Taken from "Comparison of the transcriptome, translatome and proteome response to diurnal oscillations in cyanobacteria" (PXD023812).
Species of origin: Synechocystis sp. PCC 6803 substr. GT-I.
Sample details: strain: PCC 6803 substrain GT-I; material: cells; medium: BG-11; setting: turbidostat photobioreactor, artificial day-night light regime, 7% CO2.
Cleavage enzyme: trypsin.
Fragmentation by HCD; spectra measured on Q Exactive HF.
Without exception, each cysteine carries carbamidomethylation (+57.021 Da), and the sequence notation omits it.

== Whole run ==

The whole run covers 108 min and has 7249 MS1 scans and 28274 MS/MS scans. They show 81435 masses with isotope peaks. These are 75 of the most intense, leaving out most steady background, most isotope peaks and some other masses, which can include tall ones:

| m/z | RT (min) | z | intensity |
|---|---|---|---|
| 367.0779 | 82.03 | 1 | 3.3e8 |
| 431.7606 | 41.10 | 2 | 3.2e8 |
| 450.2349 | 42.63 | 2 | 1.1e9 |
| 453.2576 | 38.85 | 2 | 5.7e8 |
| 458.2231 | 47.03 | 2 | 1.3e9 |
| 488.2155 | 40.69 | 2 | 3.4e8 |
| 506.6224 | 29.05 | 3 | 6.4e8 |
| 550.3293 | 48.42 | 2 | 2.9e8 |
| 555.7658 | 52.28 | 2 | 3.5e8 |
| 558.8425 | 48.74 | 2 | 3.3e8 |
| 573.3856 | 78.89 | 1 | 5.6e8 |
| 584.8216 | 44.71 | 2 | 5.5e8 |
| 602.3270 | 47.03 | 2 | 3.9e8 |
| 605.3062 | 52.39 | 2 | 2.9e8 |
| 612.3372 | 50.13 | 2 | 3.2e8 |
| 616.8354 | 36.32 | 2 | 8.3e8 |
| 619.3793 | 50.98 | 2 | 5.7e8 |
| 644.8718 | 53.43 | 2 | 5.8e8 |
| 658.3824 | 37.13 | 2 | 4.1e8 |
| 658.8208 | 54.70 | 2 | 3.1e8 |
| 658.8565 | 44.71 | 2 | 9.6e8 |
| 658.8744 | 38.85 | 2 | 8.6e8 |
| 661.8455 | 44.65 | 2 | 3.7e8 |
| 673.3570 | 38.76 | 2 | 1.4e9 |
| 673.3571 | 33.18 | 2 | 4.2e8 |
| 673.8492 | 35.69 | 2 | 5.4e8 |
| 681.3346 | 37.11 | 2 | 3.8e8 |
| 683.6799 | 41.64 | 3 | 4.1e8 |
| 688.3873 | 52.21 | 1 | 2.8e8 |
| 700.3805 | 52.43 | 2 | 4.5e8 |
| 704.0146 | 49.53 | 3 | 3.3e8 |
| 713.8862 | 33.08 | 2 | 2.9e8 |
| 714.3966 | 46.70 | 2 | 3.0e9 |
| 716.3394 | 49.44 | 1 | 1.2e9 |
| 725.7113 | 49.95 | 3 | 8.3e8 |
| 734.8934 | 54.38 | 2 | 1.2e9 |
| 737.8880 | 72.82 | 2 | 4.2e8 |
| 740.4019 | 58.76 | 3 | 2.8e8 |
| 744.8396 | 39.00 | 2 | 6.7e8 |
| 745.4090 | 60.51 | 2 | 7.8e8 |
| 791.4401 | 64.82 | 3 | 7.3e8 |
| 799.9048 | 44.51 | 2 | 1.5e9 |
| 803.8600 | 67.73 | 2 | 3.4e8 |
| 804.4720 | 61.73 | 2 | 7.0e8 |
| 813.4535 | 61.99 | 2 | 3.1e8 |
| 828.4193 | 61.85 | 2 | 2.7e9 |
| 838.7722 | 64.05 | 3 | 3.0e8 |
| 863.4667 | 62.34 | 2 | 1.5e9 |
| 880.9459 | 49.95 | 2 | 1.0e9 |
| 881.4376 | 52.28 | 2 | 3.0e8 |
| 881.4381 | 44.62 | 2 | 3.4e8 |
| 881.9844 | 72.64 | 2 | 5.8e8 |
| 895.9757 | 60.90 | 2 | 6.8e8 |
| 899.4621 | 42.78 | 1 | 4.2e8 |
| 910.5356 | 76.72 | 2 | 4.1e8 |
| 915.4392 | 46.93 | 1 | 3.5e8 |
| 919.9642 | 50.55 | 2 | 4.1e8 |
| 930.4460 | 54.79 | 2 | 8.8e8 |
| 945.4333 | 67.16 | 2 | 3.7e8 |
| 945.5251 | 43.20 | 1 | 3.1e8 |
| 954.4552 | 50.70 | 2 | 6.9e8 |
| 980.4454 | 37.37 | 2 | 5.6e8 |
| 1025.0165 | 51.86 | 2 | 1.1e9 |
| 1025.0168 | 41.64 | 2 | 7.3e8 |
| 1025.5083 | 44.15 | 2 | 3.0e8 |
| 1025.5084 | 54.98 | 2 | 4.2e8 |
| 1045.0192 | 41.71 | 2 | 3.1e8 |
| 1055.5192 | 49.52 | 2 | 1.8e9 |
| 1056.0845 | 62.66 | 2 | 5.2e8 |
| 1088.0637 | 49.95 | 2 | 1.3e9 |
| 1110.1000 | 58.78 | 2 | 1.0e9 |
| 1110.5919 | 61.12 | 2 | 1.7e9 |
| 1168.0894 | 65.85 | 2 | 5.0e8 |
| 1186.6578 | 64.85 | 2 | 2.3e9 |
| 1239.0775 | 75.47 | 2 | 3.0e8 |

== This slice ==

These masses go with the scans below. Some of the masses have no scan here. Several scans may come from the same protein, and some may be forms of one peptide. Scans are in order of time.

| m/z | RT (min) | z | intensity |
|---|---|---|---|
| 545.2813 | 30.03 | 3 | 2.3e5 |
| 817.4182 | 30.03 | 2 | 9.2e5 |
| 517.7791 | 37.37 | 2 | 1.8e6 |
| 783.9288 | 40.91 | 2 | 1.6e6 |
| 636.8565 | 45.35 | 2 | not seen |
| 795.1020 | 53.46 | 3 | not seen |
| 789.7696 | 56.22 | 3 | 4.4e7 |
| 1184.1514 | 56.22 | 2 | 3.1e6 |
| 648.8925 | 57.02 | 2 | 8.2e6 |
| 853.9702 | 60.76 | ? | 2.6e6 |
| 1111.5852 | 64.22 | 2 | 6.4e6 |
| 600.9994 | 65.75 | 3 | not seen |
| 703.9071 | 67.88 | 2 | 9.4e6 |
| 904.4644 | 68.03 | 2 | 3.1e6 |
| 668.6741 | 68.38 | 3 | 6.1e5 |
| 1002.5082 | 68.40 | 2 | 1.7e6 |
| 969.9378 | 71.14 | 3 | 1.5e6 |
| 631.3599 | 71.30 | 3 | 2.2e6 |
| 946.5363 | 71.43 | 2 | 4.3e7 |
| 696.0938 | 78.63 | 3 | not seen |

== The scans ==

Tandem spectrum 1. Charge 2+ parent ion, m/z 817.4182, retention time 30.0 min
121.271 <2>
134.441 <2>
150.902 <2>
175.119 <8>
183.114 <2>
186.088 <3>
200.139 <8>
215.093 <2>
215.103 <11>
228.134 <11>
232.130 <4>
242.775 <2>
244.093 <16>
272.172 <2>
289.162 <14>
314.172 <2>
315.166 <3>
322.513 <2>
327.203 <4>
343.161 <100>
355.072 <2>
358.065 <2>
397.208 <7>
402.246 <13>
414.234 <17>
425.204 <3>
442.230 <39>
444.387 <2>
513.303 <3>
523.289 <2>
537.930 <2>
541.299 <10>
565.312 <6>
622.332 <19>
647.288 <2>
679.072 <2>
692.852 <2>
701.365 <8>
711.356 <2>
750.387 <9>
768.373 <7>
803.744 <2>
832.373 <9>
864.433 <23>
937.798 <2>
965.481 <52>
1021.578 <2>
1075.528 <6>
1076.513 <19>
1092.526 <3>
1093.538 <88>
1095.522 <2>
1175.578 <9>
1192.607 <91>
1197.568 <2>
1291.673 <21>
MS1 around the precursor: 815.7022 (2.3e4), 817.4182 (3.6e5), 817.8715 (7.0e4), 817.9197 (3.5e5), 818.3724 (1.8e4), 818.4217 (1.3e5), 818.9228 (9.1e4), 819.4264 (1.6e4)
Matched peaks:
| m/z | ion |
|---|---|
| 175.12 | y1 +R |
| 289.16 | y2 +N |
| 402.25 | y3 +I |
| 565.31 | y4 +Y |
| 622.33 | y5 +G |
| 750.39 | y6 +Q |
| 864.43 | y7 +N |
| 965.48 | y8 +T |
| 1093.54 | y9 +Q |
| 1192.61 | y10 +V |
| 1291.67 | y11 +V |
| 215.10 | b2 +VD |
| 343.16 | b3 +Q |
| 442.23 | b4 +V |
| 541.30 | b5 +V |
| 1075.53 | y9-H2O |
| 1076.51 | y9-NH3 |
| 1175.58 | y10-NH3 |
| 701.37 | y12-H2O 2+ |
| 425.20 | b4-NH3 |
| 523.29 | b5-H2O |
| 315.17 | a3 |
| 414.23 | a4 |
| 513.30 | a5 |
| 186.09 | internal QG |
| 200.14 | internal QV-CO |
| 228.13 | internal QV |
| 244.09 | internal DQ |
| 327.20 | internal QVV |
Possible identities: {"VDQVVQTNQGYINR": "confident, 99%"}

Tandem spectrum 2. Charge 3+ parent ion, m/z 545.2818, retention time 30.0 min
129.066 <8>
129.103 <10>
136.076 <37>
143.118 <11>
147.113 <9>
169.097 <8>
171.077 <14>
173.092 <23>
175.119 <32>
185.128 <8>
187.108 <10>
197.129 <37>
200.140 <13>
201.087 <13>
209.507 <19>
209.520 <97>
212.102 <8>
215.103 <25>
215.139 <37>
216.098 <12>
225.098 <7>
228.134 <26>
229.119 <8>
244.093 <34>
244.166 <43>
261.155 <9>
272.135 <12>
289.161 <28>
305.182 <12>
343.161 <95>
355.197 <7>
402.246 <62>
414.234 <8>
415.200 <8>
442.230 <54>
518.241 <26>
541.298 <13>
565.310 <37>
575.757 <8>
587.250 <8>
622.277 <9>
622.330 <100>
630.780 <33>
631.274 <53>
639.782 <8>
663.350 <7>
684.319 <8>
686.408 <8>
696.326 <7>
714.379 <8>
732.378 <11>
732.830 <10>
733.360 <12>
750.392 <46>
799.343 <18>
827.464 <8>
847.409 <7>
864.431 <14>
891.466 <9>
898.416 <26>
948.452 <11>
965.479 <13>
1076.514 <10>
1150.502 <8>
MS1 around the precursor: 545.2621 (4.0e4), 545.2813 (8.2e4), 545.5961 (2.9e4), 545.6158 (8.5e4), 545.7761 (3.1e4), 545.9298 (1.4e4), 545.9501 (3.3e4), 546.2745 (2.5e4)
The same neutral mass as scan 1, at another charge and at about the same time. Shared peaks include that scan's y1, y2, y3, y4, y5, y6, y7 and y8.
Matched peaks:
| m/z | ion |
|---|---|
| 175.12 | y1 +R |
| 289.16 | y2 +N |
| 402.25 | y3 +I |
| 565.31 | y4 +Y |
| 622.33 | y5 +G |
| 750.39 | y6 +Q |
| 864.43 | y7 +N |
| 965.48 | y8 +T |
| 215.10 | b2 +VD |
| 343.16 | b3 +Q |
| 442.23 | b4 +V |
| 541.30 | b5 +V |
| 272.14 | y2-NH3 |
| 733.36 | y6-NH3 |
| 847.41 | y7-NH3 |
| 948.45 | y8-NH3 |
| 1076.51 | y9-NH3 |
| 187.11 | a2 |
| 414.23 | a4 |
| 200.14 | internal QV-CO |
| 216.10 | internal TN |
| 228.13 | internal QV |
| 244.09 | internal DQ |
| 136.08 | immonium Y |
Possible identities: {"VDQVVQTNQGYINR": "confident, 99%"}

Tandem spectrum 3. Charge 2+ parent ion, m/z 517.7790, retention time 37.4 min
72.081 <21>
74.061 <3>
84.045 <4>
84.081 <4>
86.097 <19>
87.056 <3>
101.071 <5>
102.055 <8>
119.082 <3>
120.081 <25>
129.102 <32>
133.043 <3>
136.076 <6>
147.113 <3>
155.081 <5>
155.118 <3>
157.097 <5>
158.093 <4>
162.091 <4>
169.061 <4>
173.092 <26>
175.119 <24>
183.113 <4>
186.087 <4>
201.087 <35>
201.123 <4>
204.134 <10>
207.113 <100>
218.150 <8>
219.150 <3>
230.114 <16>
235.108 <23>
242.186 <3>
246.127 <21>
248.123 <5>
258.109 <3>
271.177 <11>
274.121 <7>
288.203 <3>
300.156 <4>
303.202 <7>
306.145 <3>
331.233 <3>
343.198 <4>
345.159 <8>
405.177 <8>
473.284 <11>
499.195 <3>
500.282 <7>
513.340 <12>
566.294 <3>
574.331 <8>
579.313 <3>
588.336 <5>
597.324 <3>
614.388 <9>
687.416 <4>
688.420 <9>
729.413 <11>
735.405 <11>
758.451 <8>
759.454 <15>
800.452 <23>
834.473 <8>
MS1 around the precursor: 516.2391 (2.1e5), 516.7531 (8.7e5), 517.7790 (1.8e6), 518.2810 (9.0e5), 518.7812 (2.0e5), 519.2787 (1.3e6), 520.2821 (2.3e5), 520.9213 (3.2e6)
Matched peaks:
| m/z | ion |
|---|---|
| 147.11 | y1 +K |
| 204.13 | y2 +G |
| 303.20 | y3 +V |
| 513.34 | y5 +PL |
| 614.39 | y6 +T |
| 729.41 | y7 +D |
| 800.45 | y8 +A |
| 235.11 | b2 +SF |
| 306.15 | b3 +A |
| 129.10 | y1-H2O |
| 207.11 | a2 |
| 72.08 | immonium V |
| 74.06 | immonium T |
| 84.08 | immonium K-NH3 |
| 86.10 | immonium L/I |
| 120.08 | immonium F |
Possible identities: {"SFADTPLVGK": "confident, 99%"}

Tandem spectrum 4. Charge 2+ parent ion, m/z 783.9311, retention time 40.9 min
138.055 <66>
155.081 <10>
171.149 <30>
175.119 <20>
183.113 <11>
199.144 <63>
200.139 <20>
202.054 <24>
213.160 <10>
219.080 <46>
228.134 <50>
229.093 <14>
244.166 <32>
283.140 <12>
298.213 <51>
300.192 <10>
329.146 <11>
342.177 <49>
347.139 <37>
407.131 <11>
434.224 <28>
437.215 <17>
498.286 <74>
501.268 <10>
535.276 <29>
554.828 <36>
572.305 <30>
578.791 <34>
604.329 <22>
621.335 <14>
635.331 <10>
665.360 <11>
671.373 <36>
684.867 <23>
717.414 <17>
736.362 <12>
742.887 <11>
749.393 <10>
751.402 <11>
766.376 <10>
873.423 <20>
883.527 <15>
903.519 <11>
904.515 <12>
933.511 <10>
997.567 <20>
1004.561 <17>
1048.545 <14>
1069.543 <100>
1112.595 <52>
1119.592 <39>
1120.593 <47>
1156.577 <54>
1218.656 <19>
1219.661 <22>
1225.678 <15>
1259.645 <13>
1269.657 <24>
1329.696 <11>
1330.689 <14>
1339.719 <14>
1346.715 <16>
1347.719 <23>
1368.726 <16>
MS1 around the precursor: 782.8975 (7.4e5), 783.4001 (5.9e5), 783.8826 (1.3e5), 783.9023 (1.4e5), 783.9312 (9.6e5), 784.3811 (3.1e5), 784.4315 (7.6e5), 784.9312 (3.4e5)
Matched peaks:
| m/z | ion |
|---|---|
| 244.17 | y2 +PK |
| 501.27 | y4 +EQ |
| 572.31 | y5 +A |
| 671.37 | y6 +V |
| 883.53 | y8 +VI |
| 997.57 | y9 +N |
| 1112.60 | y10 +D |
| 1225.68 | y11 +L |
| 1339.72 | y12 +N |
| 228.13 | b2 +IN |
| 342.18 | b3 +N |
| 766.38 | b7-NH3 |
| 200.14 | a2 |
| 329.15 | internal DNV |
Possible identities: {"INNLDNVIVAEQPK": "confident, 98%"}
Probably co-isolated: AM(+15.99)QVDTSVLGLSAEK, charge 2, m/z 782.90; its peaks: b2 219.08, b3 347.14, y4 434.22, y6 604.33, y7 717.41, y9 903.52, y10 1004.56, y11 1119.59, y12 1218.66, y13 1346.72

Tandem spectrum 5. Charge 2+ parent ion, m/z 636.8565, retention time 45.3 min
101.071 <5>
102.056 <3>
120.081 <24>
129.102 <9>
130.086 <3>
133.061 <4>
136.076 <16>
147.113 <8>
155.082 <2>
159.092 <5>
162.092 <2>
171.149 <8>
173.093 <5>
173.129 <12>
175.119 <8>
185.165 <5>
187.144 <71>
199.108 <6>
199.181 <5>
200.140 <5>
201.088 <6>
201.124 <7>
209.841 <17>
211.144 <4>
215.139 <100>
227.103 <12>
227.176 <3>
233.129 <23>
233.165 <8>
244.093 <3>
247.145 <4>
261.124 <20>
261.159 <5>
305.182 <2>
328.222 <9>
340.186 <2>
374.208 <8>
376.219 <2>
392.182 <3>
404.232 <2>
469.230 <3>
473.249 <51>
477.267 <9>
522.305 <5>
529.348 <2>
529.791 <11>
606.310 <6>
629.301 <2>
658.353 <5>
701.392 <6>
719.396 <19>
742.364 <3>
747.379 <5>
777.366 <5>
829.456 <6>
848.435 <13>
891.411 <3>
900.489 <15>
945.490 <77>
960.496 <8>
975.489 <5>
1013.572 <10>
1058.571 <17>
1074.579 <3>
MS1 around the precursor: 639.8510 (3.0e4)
Matched peaks:
| m/z | ion |
|---|---|
| 147.11 | y1 +K |
| 305.18 | y3 +TG |
| 376.22 | y4 +A |
| 477.27 | y5 +T |
| 606.31 | y6 +E |
| 719.40 | y7 +L |
| 848.44 | y8 +E |
| 945.49 | y9 +P |
| 473.25 | y9 2+ |
| 1058.57 | y10 +L |
| 529.79 | y10 2+ |
| 215.14 | b2 +TL |
| 328.22 | b3 +L |
| 129.10 | y1-H2O |
| 130.09 | y1-NH3 |
| 187.14 | a2 |
| 155.08 | internal TA-H2O |
| 173.09 | internal TA |
| 199.11 | internal PE-CO |
| 199.18 | internal LL-CO |
| 211.14 | internal LP |
| 227.10 | internal PE |
| 227.18 | internal LL |
| 340.19 | internal LPE |
| 469.23 | internal PELE |
| 102.06 | immonium E |
Possible identities: {"TLLPELETATGK": "confident, 99%"}

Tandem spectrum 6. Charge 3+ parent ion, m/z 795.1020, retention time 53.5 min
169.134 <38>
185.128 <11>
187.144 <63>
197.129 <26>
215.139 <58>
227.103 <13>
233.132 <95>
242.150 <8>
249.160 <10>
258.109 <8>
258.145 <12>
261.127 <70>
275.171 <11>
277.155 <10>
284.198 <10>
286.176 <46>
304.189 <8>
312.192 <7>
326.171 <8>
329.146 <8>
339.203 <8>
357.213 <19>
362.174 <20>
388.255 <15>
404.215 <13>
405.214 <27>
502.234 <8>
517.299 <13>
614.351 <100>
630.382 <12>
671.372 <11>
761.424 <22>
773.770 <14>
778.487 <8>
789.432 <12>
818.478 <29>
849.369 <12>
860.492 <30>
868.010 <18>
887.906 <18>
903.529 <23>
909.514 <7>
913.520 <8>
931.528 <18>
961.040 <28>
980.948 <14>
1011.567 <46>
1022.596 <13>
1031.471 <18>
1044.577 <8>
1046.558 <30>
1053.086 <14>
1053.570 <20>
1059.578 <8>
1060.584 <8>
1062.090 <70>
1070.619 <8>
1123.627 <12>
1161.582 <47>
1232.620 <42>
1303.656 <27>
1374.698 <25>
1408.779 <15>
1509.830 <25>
Matched peaks:
| m/z | ion |
|---|---|
| 275.17 | y2 +QK |
| 388.26 | y3 +L |
| 517.30 | y4 +E |
| 614.35 | y5 +P |
| 818.48 | y14 2+ |
| 868.01 | y15 2+ +V |
| 903.53 | y16 2+ +A |
| 961.04 | y17 2+ +D |
| 1011.57 | y18 2+ +T |
| 1062.09 | y19 2+ +T |
| 261.13 | b2 +M(+15.99)L |
| 362.17 | b3 +T |
| 258.15 | y2-NH3 |
| 1053.09 | y19-H2O 2+ |
| 197.13 | b2-CH4SO |
| 1509.83 | b14-NH3 |
| 1046.56 | b19-NH3 2+ |
| 233.13 | a2 |
| 773.77 | p-CH4SO 3+ |
| 789.43 | p-NH3 3+ |
| 187.14 | internal LT-CO |
| 215.14 | internal LT |
| 227.10 | internal PE |
| 242.15 | internal LQ |
| 284.20 | internal AVL |
Possible identities: {"M(+15.99)LTTDAVLTVLRPVQDPELQK": "confident, 99%"}

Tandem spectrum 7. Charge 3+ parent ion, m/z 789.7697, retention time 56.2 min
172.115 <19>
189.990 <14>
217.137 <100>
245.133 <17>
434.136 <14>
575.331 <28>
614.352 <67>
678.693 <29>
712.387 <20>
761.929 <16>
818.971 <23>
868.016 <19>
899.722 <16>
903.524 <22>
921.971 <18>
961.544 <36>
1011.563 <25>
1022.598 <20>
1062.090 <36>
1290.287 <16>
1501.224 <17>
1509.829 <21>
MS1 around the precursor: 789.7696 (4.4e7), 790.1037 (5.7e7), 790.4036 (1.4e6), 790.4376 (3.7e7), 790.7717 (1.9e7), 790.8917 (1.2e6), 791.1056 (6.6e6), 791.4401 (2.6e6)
Relative to scan 6, the neutral mass is about 16.00 Da lighter. The peaks in common include scan 6's y5, y15 2+, y16 2+, y18 2+ and y19 2+. Moved by the same mass: scan 6's b2 to 245.13.
Matched peaks:
| m/z | ion |
|---|---|
| 614.35 | y5 |
| 761.93 | y13 2+ |
| 868.02 | y15 2+ +VL |
| 903.52 | y16 2+ +A |
| 1011.56 | y18 2+ +TD |
| 1062.09 | y19 2+ +T |
| 245.13 | b2 +ML |
| 217.14 | a2 |
Possible identities: {"MLTTDAVLTVLRPVQDPELQK": "probable, 90%"}

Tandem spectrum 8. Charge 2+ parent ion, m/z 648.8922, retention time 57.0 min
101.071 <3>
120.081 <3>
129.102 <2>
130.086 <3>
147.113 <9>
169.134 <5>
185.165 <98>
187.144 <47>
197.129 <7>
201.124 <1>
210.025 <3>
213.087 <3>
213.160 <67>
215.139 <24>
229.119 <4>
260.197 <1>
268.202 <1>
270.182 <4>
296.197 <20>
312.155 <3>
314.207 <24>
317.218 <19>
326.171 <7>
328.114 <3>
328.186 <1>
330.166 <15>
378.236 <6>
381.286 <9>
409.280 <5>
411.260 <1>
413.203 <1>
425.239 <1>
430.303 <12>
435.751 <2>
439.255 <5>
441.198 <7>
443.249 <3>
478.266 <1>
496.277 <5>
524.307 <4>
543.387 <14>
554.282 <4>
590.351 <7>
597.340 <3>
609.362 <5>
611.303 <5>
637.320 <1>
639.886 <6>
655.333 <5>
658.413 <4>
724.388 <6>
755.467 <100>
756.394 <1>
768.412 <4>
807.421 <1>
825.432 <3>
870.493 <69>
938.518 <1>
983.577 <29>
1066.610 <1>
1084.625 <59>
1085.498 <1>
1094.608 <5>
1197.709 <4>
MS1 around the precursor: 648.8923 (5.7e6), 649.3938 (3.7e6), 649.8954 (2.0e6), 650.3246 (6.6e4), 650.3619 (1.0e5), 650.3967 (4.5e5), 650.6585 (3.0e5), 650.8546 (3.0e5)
Matched peaks:
| m/z | ion |
|---|---|
| 147.11 | y1 +K |
| 260.20 | y2 +I |
| 317.22 | y3 +G |
| 430.30 | y4 +I |
| 543.39 | y5 +L |
| 658.41 | y6 +D |
| 755.47 | y7 +P |
| 378.24 | y7 2+ |
| 870.49 | y8 +D |
| 435.75 | y8 2+ |
| 983.58 | y9 +I |
| 1084.63 | y10 +T |
| 1197.71 | y11 +L |
| 213.16 | b2 +VL |
| 314.21 | b3 +T |
| 129.10 | y1-H2O |
| 130.09 | y1-NH3 |
| 1066.61 | y10-H2O |
| 590.35 | y11-H2O 2+ |
| 296.20 | b3-H2O |
| 409.28 | b4-H2O |
| 524.31 | b5-H2O |
| 185.17 | a2 |
| 639.89 | p-H2O 2+ |
| 187.14 | internal LT-CO |
| 197.13 | internal LT-H2O |
| 201.12 | internal ID-CO |
| 213.09 | internal DP |
| 215.14 | internal LT |
| 229.12 | internal ID |
| 312.16 | internal TID-H2O |
| 326.17 | internal IDP |
| 328.11 | internal DPD |
| 330.17 | internal TID |
| 439.26 | internal PDLI |
| 441.20 | internal IDPD |
| 443.25 | internal LTID |
| 496.28 | internal PDLIG |
| 609.36 | internal PDLIGI |
Possible identities: {"VLTIDPDLIGIK": "confident, 99%"}

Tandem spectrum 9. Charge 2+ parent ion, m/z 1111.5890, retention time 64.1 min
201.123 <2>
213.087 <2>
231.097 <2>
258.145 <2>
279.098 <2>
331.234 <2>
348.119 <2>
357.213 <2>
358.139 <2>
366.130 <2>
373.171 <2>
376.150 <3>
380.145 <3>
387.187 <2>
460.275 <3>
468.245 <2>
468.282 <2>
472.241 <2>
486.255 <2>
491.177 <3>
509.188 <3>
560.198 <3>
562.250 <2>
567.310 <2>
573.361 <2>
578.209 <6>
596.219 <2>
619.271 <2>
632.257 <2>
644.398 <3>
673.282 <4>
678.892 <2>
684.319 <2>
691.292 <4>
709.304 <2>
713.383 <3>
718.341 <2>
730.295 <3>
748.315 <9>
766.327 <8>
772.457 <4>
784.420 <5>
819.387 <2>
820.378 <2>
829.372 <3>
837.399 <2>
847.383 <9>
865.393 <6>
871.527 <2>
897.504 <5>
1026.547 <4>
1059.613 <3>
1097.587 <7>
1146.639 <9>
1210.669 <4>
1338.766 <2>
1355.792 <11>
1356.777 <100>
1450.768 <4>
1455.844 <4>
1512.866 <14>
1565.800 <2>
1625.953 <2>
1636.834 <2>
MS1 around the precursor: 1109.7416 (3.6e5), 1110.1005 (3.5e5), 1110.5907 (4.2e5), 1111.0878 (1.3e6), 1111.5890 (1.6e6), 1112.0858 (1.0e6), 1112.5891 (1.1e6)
Matched peaks:
| m/z | ion |
|---|---|
| 1450.77 | y12 |
| 1565.80 | y13 +D |
| 1636.83 | y14 +A |
| 201.12 | b2 +SI |
| 258.15 | y2-NH3 |
| 468.28 | b5-H2O |
Possible identities: {"SITLAVADPQQYFLASLQQK at M+1": "likely, 75%", "anything else": "unlikely, 25%"}

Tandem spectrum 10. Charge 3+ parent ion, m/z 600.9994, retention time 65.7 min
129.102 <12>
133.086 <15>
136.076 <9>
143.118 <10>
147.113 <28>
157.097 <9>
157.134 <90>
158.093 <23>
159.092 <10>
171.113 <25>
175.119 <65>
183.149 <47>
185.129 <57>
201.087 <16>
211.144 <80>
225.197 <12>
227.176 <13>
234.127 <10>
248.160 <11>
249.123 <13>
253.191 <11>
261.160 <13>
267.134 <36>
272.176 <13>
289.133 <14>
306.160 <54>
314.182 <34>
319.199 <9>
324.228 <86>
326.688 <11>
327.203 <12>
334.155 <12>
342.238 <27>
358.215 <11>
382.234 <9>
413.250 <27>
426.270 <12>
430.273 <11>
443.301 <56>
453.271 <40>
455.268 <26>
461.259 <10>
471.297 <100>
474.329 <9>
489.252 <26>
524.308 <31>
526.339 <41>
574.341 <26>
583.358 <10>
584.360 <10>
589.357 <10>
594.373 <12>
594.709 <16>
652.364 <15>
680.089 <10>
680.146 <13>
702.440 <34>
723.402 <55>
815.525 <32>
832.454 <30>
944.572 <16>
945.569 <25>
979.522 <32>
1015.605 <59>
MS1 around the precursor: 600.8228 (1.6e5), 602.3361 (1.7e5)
Matched peaks:
| m/z | ion |
|---|---|
| 147.11 | y1 +K |
| 248.16 | y2 +T |
| 319.20 | y3 +A |
| 832.45 | y8 |
| 979.52 | y9 +F |
| 253.19 | b2 +(+26.02)-LL |
| 382.23 | b3 +E |
| 453.27 | b4 +A |
| 524.31 | b5 +A |
| 652.36 | b6 +Q |
| 723.40 | b7 +A |
| 129.10 | y1-H2O |
| 471.30 | y5-H2O |
| 225.20 | a2 |
Possible identities: {"(+26.02)-LLEAAQAVFSQQGIATK": "probable, 90%"}

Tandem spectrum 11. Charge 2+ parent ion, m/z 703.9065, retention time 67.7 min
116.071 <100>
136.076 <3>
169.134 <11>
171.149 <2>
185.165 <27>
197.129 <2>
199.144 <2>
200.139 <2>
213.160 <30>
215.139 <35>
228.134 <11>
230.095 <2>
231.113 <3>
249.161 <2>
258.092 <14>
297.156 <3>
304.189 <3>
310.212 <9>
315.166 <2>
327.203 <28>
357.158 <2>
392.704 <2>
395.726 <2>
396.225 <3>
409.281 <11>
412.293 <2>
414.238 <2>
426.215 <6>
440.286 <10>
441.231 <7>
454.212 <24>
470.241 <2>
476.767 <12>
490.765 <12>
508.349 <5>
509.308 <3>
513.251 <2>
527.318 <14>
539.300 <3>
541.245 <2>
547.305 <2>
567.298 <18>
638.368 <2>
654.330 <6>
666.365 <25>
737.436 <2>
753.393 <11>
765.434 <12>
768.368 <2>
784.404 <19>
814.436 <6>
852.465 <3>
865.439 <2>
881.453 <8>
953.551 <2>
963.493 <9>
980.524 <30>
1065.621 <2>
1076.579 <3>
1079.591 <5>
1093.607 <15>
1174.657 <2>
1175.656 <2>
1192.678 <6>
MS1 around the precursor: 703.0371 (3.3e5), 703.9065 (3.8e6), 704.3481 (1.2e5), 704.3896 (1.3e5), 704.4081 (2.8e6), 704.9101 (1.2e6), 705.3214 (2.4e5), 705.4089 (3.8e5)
Matched peaks:
| m/z | ion |
|---|---|
| 116.07 | y1 +P |
| 215.14 | y2 +V |
| 213.16 | b2 +VI |
| 327.20 | b3 +N |
| 440.29 | b4 +L |
| 527.32 | b5 +S |
| 784.40 | b7 +PC |
| 881.45 | b8 +P |
| 980.52 | b9 +V |
| 1093.61 | b10 +L |
| 1192.68 | b11 +V |
| 197.13 | y2-H2O |
| 409.28 | y4-H2O |
| 509.31 | b5-H2O |
| 963.49 | b9-NH3 |
| 1076.58 | b10-NH3 |
| 1174.66 | b11-H2O |
| 1175.66 | b11-NH3 |
| 185.17 | a2 |
| 412.29 | a4 |
| 171.15 | internal VV-CO |
| 199.14 | internal VV |
| 200.14 | internal IN-CO |
| 228.13 | internal IN |
| 230.10 | internal PC-CO |
| 258.09 | internal PC |
| 297.16 | internal NLS-H2O |
| 310.21 | internal PVL |
| 315.17 | internal NLS |
| 357.16 | internal CPV |
| 454.21 | internal PCPV |
| 470.24 | internal CPVL |
| 508.35 | internal PVLVV |
| 567.30 | internal PCPVL |
| 666.37 | internal PCPVLV |
Possible identities: {"VINLSPCPVLVVP": "confident, 99%"}

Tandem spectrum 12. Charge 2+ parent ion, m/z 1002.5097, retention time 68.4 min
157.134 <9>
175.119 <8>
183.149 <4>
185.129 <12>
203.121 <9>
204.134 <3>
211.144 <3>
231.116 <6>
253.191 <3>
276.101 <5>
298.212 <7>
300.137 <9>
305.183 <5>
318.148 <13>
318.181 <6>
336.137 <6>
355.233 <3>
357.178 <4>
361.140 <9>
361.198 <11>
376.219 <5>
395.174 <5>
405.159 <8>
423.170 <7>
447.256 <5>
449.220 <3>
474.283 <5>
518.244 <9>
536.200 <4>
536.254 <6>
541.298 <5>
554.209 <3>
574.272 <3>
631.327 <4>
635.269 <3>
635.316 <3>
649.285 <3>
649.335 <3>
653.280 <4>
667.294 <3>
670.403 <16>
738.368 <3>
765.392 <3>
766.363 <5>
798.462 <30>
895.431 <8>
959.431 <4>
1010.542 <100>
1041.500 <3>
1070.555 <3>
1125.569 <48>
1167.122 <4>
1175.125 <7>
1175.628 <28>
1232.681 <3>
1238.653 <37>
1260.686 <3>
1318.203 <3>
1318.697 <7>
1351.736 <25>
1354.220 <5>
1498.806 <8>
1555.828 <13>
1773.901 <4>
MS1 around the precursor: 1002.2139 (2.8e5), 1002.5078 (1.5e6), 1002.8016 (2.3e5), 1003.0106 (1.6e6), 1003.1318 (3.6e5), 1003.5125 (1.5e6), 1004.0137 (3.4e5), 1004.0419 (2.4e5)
Matched peaks:
| m/z | ion |
|---|---|
| 175.12 | y1 +R |
| 361.20 | y2 +W |
| 474.28 | y3 +I |
| 670.40 | y5 +PV |
| 798.46 | y6 +Q |
| 1010.54 | y8 +PD |
| 1125.57 | y9 +D |
| 1238.65 | y10 +I |
| 1351.74 | y11 +L |
| 1498.81 | y12 +F |
| 1555.83 | y13 +G |
| 1773.90 | y15 +SM |
| 231.12 | b2 +MV |
| 318.15 | b3 +S |
| 653.28 | b6 +MGF |
| 766.36 | b7 +L |
| 300.14 | b3-H2O |
| 635.27 | b6-H2O |
| 203.12 | a2 |
| 738.37 | a7 |
| 276.10 | internal SMG |
| 318.18 | internal GFL |
| 336.14 | internal MGF |
| 423.17 | internal SMGF |
| 449.22 | internal MGFL |
Possible identities: {"MVSMGFLIDPDQPVIWR": "confident, 99%"}
Probably co-isolated: ALLADGLPIFSLAQSRPSLDDVYLAATGK, charge 3, m/z 1001.55; its peaks: b2 185.13, y2 204.13, b3 298.21, y3 305.18, y4 376.22, y5 447.26, b6 541.30

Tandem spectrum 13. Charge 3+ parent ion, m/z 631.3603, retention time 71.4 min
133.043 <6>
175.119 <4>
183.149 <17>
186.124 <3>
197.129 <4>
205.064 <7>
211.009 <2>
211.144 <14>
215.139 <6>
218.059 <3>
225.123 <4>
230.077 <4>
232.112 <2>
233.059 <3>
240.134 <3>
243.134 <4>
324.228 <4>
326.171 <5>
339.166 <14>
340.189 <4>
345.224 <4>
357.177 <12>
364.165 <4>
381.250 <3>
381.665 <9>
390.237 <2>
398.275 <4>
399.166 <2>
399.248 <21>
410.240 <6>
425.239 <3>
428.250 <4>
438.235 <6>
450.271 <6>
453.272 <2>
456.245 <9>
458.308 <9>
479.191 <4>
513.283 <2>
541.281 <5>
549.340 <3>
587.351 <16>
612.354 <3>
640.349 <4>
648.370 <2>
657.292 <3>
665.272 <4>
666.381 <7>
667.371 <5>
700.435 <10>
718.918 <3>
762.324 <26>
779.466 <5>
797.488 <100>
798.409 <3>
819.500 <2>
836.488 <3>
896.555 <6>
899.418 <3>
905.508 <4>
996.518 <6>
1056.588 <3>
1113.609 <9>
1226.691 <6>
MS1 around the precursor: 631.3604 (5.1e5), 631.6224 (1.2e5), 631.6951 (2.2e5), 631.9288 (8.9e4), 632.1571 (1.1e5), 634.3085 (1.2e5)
Matched peaks:
| m/z | ion |
|---|---|
| 175.12 | y1 +R |
| 345.22 | y3 +GL |
| 458.31 | y4 +I |
| 587.35 | y5 +E |
| 700.44 | y6 +L |
| 797.49 | y7 +P |
| 399.25 | y7 2+ |
| 896.56 | y8 +V |
| 1056.59 | y9 +C |
| 1113.61 | y10 +G |
| 1226.69 | y11 +L |
| 718.92 | y13 2+ +PL |
| 243.13 | b2 +EL |
| 357.18 | b3 +N |
| 456.25 | b4 +V |
| 666.38 | b6 +PL |
| 779.47 | b7 +L |
| 836.49 | b8 +G |
| 996.52 | b9 +C |
| 225.12 | b2-H2O |
| 339.17 | b3-H2O |
| 438.24 | b4-H2O |
| 648.37 | b6-H2O |
| 215.14 | a2 |
| 428.25 | a4 |
| 183.15 | internal PL-CO |
| 197.13 | internal VP |
| 211.14 | internal PL |
| 218.06 | internal GC |
| 324.23 | internal PLL |
| 340.19 | internal PLE |
| 381.25 | internal PLLG |
| 453.27 | internal PLEI |
| 541.28 | internal PLLGC |
| 640.35 | internal PLLGCV |
| 133.04 | immonium C(cam) |
Possible identities: {"ELNVPLLGCVPLEIGLR": "confident, 99%"}

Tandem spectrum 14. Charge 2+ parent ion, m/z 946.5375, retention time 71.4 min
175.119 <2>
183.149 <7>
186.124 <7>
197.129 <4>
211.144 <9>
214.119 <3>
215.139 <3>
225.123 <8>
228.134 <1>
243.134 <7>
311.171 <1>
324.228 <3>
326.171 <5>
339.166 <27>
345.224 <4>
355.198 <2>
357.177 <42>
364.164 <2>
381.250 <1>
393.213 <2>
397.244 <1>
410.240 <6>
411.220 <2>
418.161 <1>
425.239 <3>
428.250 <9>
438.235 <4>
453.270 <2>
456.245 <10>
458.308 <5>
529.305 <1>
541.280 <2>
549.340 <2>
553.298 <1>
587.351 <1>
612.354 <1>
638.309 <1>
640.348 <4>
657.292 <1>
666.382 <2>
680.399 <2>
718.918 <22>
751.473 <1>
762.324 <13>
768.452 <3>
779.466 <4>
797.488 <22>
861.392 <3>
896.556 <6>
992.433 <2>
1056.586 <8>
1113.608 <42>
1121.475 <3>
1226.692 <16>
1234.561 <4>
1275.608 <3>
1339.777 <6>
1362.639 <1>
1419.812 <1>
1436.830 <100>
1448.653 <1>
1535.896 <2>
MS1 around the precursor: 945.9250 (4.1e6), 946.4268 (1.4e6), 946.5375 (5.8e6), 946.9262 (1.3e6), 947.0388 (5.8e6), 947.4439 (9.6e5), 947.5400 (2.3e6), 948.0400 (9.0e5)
Same neutral mass as scan 13, in a different charge state and at about the same time. Recurring here: scan 13's y4, y5, y7, y8, y9, y10, y11 and y13 2+.
Matched peaks:
| m/z | ion |
|---|---|
| 175.12 | y1 +R |
| 345.22 | y3 +GL |
| 458.31 | y4 +I |
| 587.35 | y5 +E |
| 797.49 | y7 +PL |
| 896.56 | y8 +V |
| 1056.59 | y9 +C |
| 1113.61 | y10 +G |
| 1226.69 | y11 +L |
| 1339.78 | y12 +L |
| 1436.83 | y13 +P |
| 718.92 | y13 2+ |
| 1535.90 | y14 +V |
| 768.45 | y14 2+ |
| 243.13 | b2 +EL |
| 357.18 | b3 +N |
| 456.25 | b4 +V |
| 553.30 | b5 +P |
| 666.38 | b6 +L |
| 779.47 | b7 +L |
| 1419.81 | y13-NH3 |
| 225.12 | b2-H2O |
| 339.17 | b3-H2O |
| 438.24 | b4-H2O |
| 215.14 | a2 |
| 428.25 | a4 |
| 751.47 | a7 |
| 183.15 | internal PL-CO |
| 186.12 | internal NV-CO |
| 197.13 | internal VP |
| 211.14 | internal PL |
| 214.12 | internal NV |
| 228.13 | internal LN |
| 311.17 | internal NVP |
| 324.23 | internal PLL |
| 381.25 | internal PLLG |
| 453.27 | internal PLEI |
| 541.28 | internal PLLGC |
| 640.35 | internal PLLGCV |
Possible identities: {"ELNVPLLGCVPLEIGLR": "confident, 99%"}

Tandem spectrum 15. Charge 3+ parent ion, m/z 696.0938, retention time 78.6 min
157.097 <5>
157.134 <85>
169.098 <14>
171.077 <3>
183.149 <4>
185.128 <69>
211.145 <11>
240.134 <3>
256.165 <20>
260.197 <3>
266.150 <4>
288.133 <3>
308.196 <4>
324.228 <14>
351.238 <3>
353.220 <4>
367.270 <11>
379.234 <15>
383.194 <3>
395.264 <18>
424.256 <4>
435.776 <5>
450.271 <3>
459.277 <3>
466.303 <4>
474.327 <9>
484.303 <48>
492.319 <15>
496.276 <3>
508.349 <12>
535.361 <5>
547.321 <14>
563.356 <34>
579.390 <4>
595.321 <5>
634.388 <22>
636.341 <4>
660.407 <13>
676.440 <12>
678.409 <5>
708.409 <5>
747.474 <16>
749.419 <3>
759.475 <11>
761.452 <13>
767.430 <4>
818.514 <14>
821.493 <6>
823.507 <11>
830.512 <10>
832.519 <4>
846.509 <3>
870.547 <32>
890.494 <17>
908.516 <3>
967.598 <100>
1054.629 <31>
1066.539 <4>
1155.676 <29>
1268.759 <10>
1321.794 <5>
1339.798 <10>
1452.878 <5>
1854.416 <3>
Matched peaks:
| m/z | ion |
|---|---|
| 260.20 | y2 +IK |
| 474.33 | y4 +TL |
| 660.41 | y5 +W |
| 870.55 | y7 +PL |
| 435.78 | y7 2+ |
| 967.60 | y8 +P |
| 484.30 | y8 2+ |
| 1054.63 | y9 +S |
| 1155.68 | y10 +T |
| 1268.76 | y11 +L |
| 1339.80 | y12 +A |
| 1452.88 | y13 +L |
| 185.13 | b2 +AI |
| 256.17 | b3 +A |
| 353.22 | b4 +P |
| 424.26 | b5 +A |
| 634.39 | b7 +PL |
| 747.47 | b8 +L |
| 818.51 | b9 +A |
| 1321.79 | y12-H2O |
| 823.51 | y15-NH3 2+ |
| 157.13 | a2 |
| 169.10 | internal AP |
| 183.15 | internal PL-CO |
| 211.15 | internal PL |
| 240.13 | internal APA |
| 266.15 | internal PAP |
| 288.13 | internal WT |
| 308.20 | internal PPL |
| 324.23 | internal PLL |
| 379.23 | internal PAPL |
| 383.19 | internal TSPP |
| 395.26 | internal APLL |
| 492.32 | internal PAPLL |
| 508.35 | internal PLLAL |
| 563.36 | internal PAPLLA |
| 595.32 | internal PPLWT |
| 708.41 | internal PPLWTL |
Possible identities: {"AIAPAPLLALTSPPLWTLIK": "confident, 99%"}

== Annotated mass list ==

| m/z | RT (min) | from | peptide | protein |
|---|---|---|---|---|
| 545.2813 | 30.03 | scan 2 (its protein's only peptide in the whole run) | VDQVVQTNQGYINR | ycf22 (rests on one peptide) |
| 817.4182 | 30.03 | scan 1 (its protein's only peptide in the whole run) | VDQVVQTNQGYINR | ycf22 (rests on one peptide) |
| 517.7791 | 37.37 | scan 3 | SFADTPLVGK | dacB |
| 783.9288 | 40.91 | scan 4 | INNLDNVIVAEQPK | ispF |
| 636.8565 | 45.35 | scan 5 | TLLPELETATGK | Slr0734 protein (P72682) |
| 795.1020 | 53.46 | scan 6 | M(+15.99)LTTDAVLTVLRPVQDPELQK | mrp |
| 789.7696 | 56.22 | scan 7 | MLTTDAVLTVLRPVQDPELQK | mrp |
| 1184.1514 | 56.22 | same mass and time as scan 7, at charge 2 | MLTTDAVLTVLRPVQDPELQK | mrp |
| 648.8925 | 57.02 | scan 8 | VLTIDPDLIGIK | ispF |
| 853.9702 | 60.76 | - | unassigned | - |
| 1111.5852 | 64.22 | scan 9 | SITLAVADPQQYFLASLQQK at M+1 (uncertain) | dacB, if the peptide is right |
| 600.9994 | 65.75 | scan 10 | (+26.02)-LLEAAQAVFSQQGIATK | sll1654 |
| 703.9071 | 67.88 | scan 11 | VINLSPCPVLVVP | sll1654 |
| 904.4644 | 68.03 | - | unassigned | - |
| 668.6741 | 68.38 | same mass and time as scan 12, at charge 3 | MVSMGFLIDPDQPVIWR | mrp |
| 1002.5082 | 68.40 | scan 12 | MVSMGFLIDPDQPVIWR | mrp |
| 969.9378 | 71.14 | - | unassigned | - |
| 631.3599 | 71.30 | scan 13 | ELNVPLLGCVPLEIGLR | mrp |
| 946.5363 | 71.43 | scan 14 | ELNVPLLGCVPLEIGLR | mrp |
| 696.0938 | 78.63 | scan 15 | AIAPAPLLALTSPPLWTLIK | dacB |

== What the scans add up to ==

- Scans 3 and 15: 2 peptides of Penicillin-binding protein 4 (dacB, Q55728). These scans cover residues 300-319 and 411-420 of its 486 residues. Scan 9 may belong here too.
- Scans 4 and 8: 2 peptides of 2-C-methyl-D-erythritol 2,4-cyclodiphosphate synthase (ispF, P73426). These scans cover residues 94-107 and 122-133 of its 161 residues.
- Scans 6, 7, 12, 13 and 14: 3 peptides of Iron-sulfur cluster carrier protein (mrp, P53383). These scans cover residues 1-21, 173-189 and 298-314 of its 353 residues.
- Scans 10 and 11: 2 peptides of Universal stress protein Sll1654 (sll1654, P72817). These scans cover residues 83-99 and 145-157 of its 157 residues.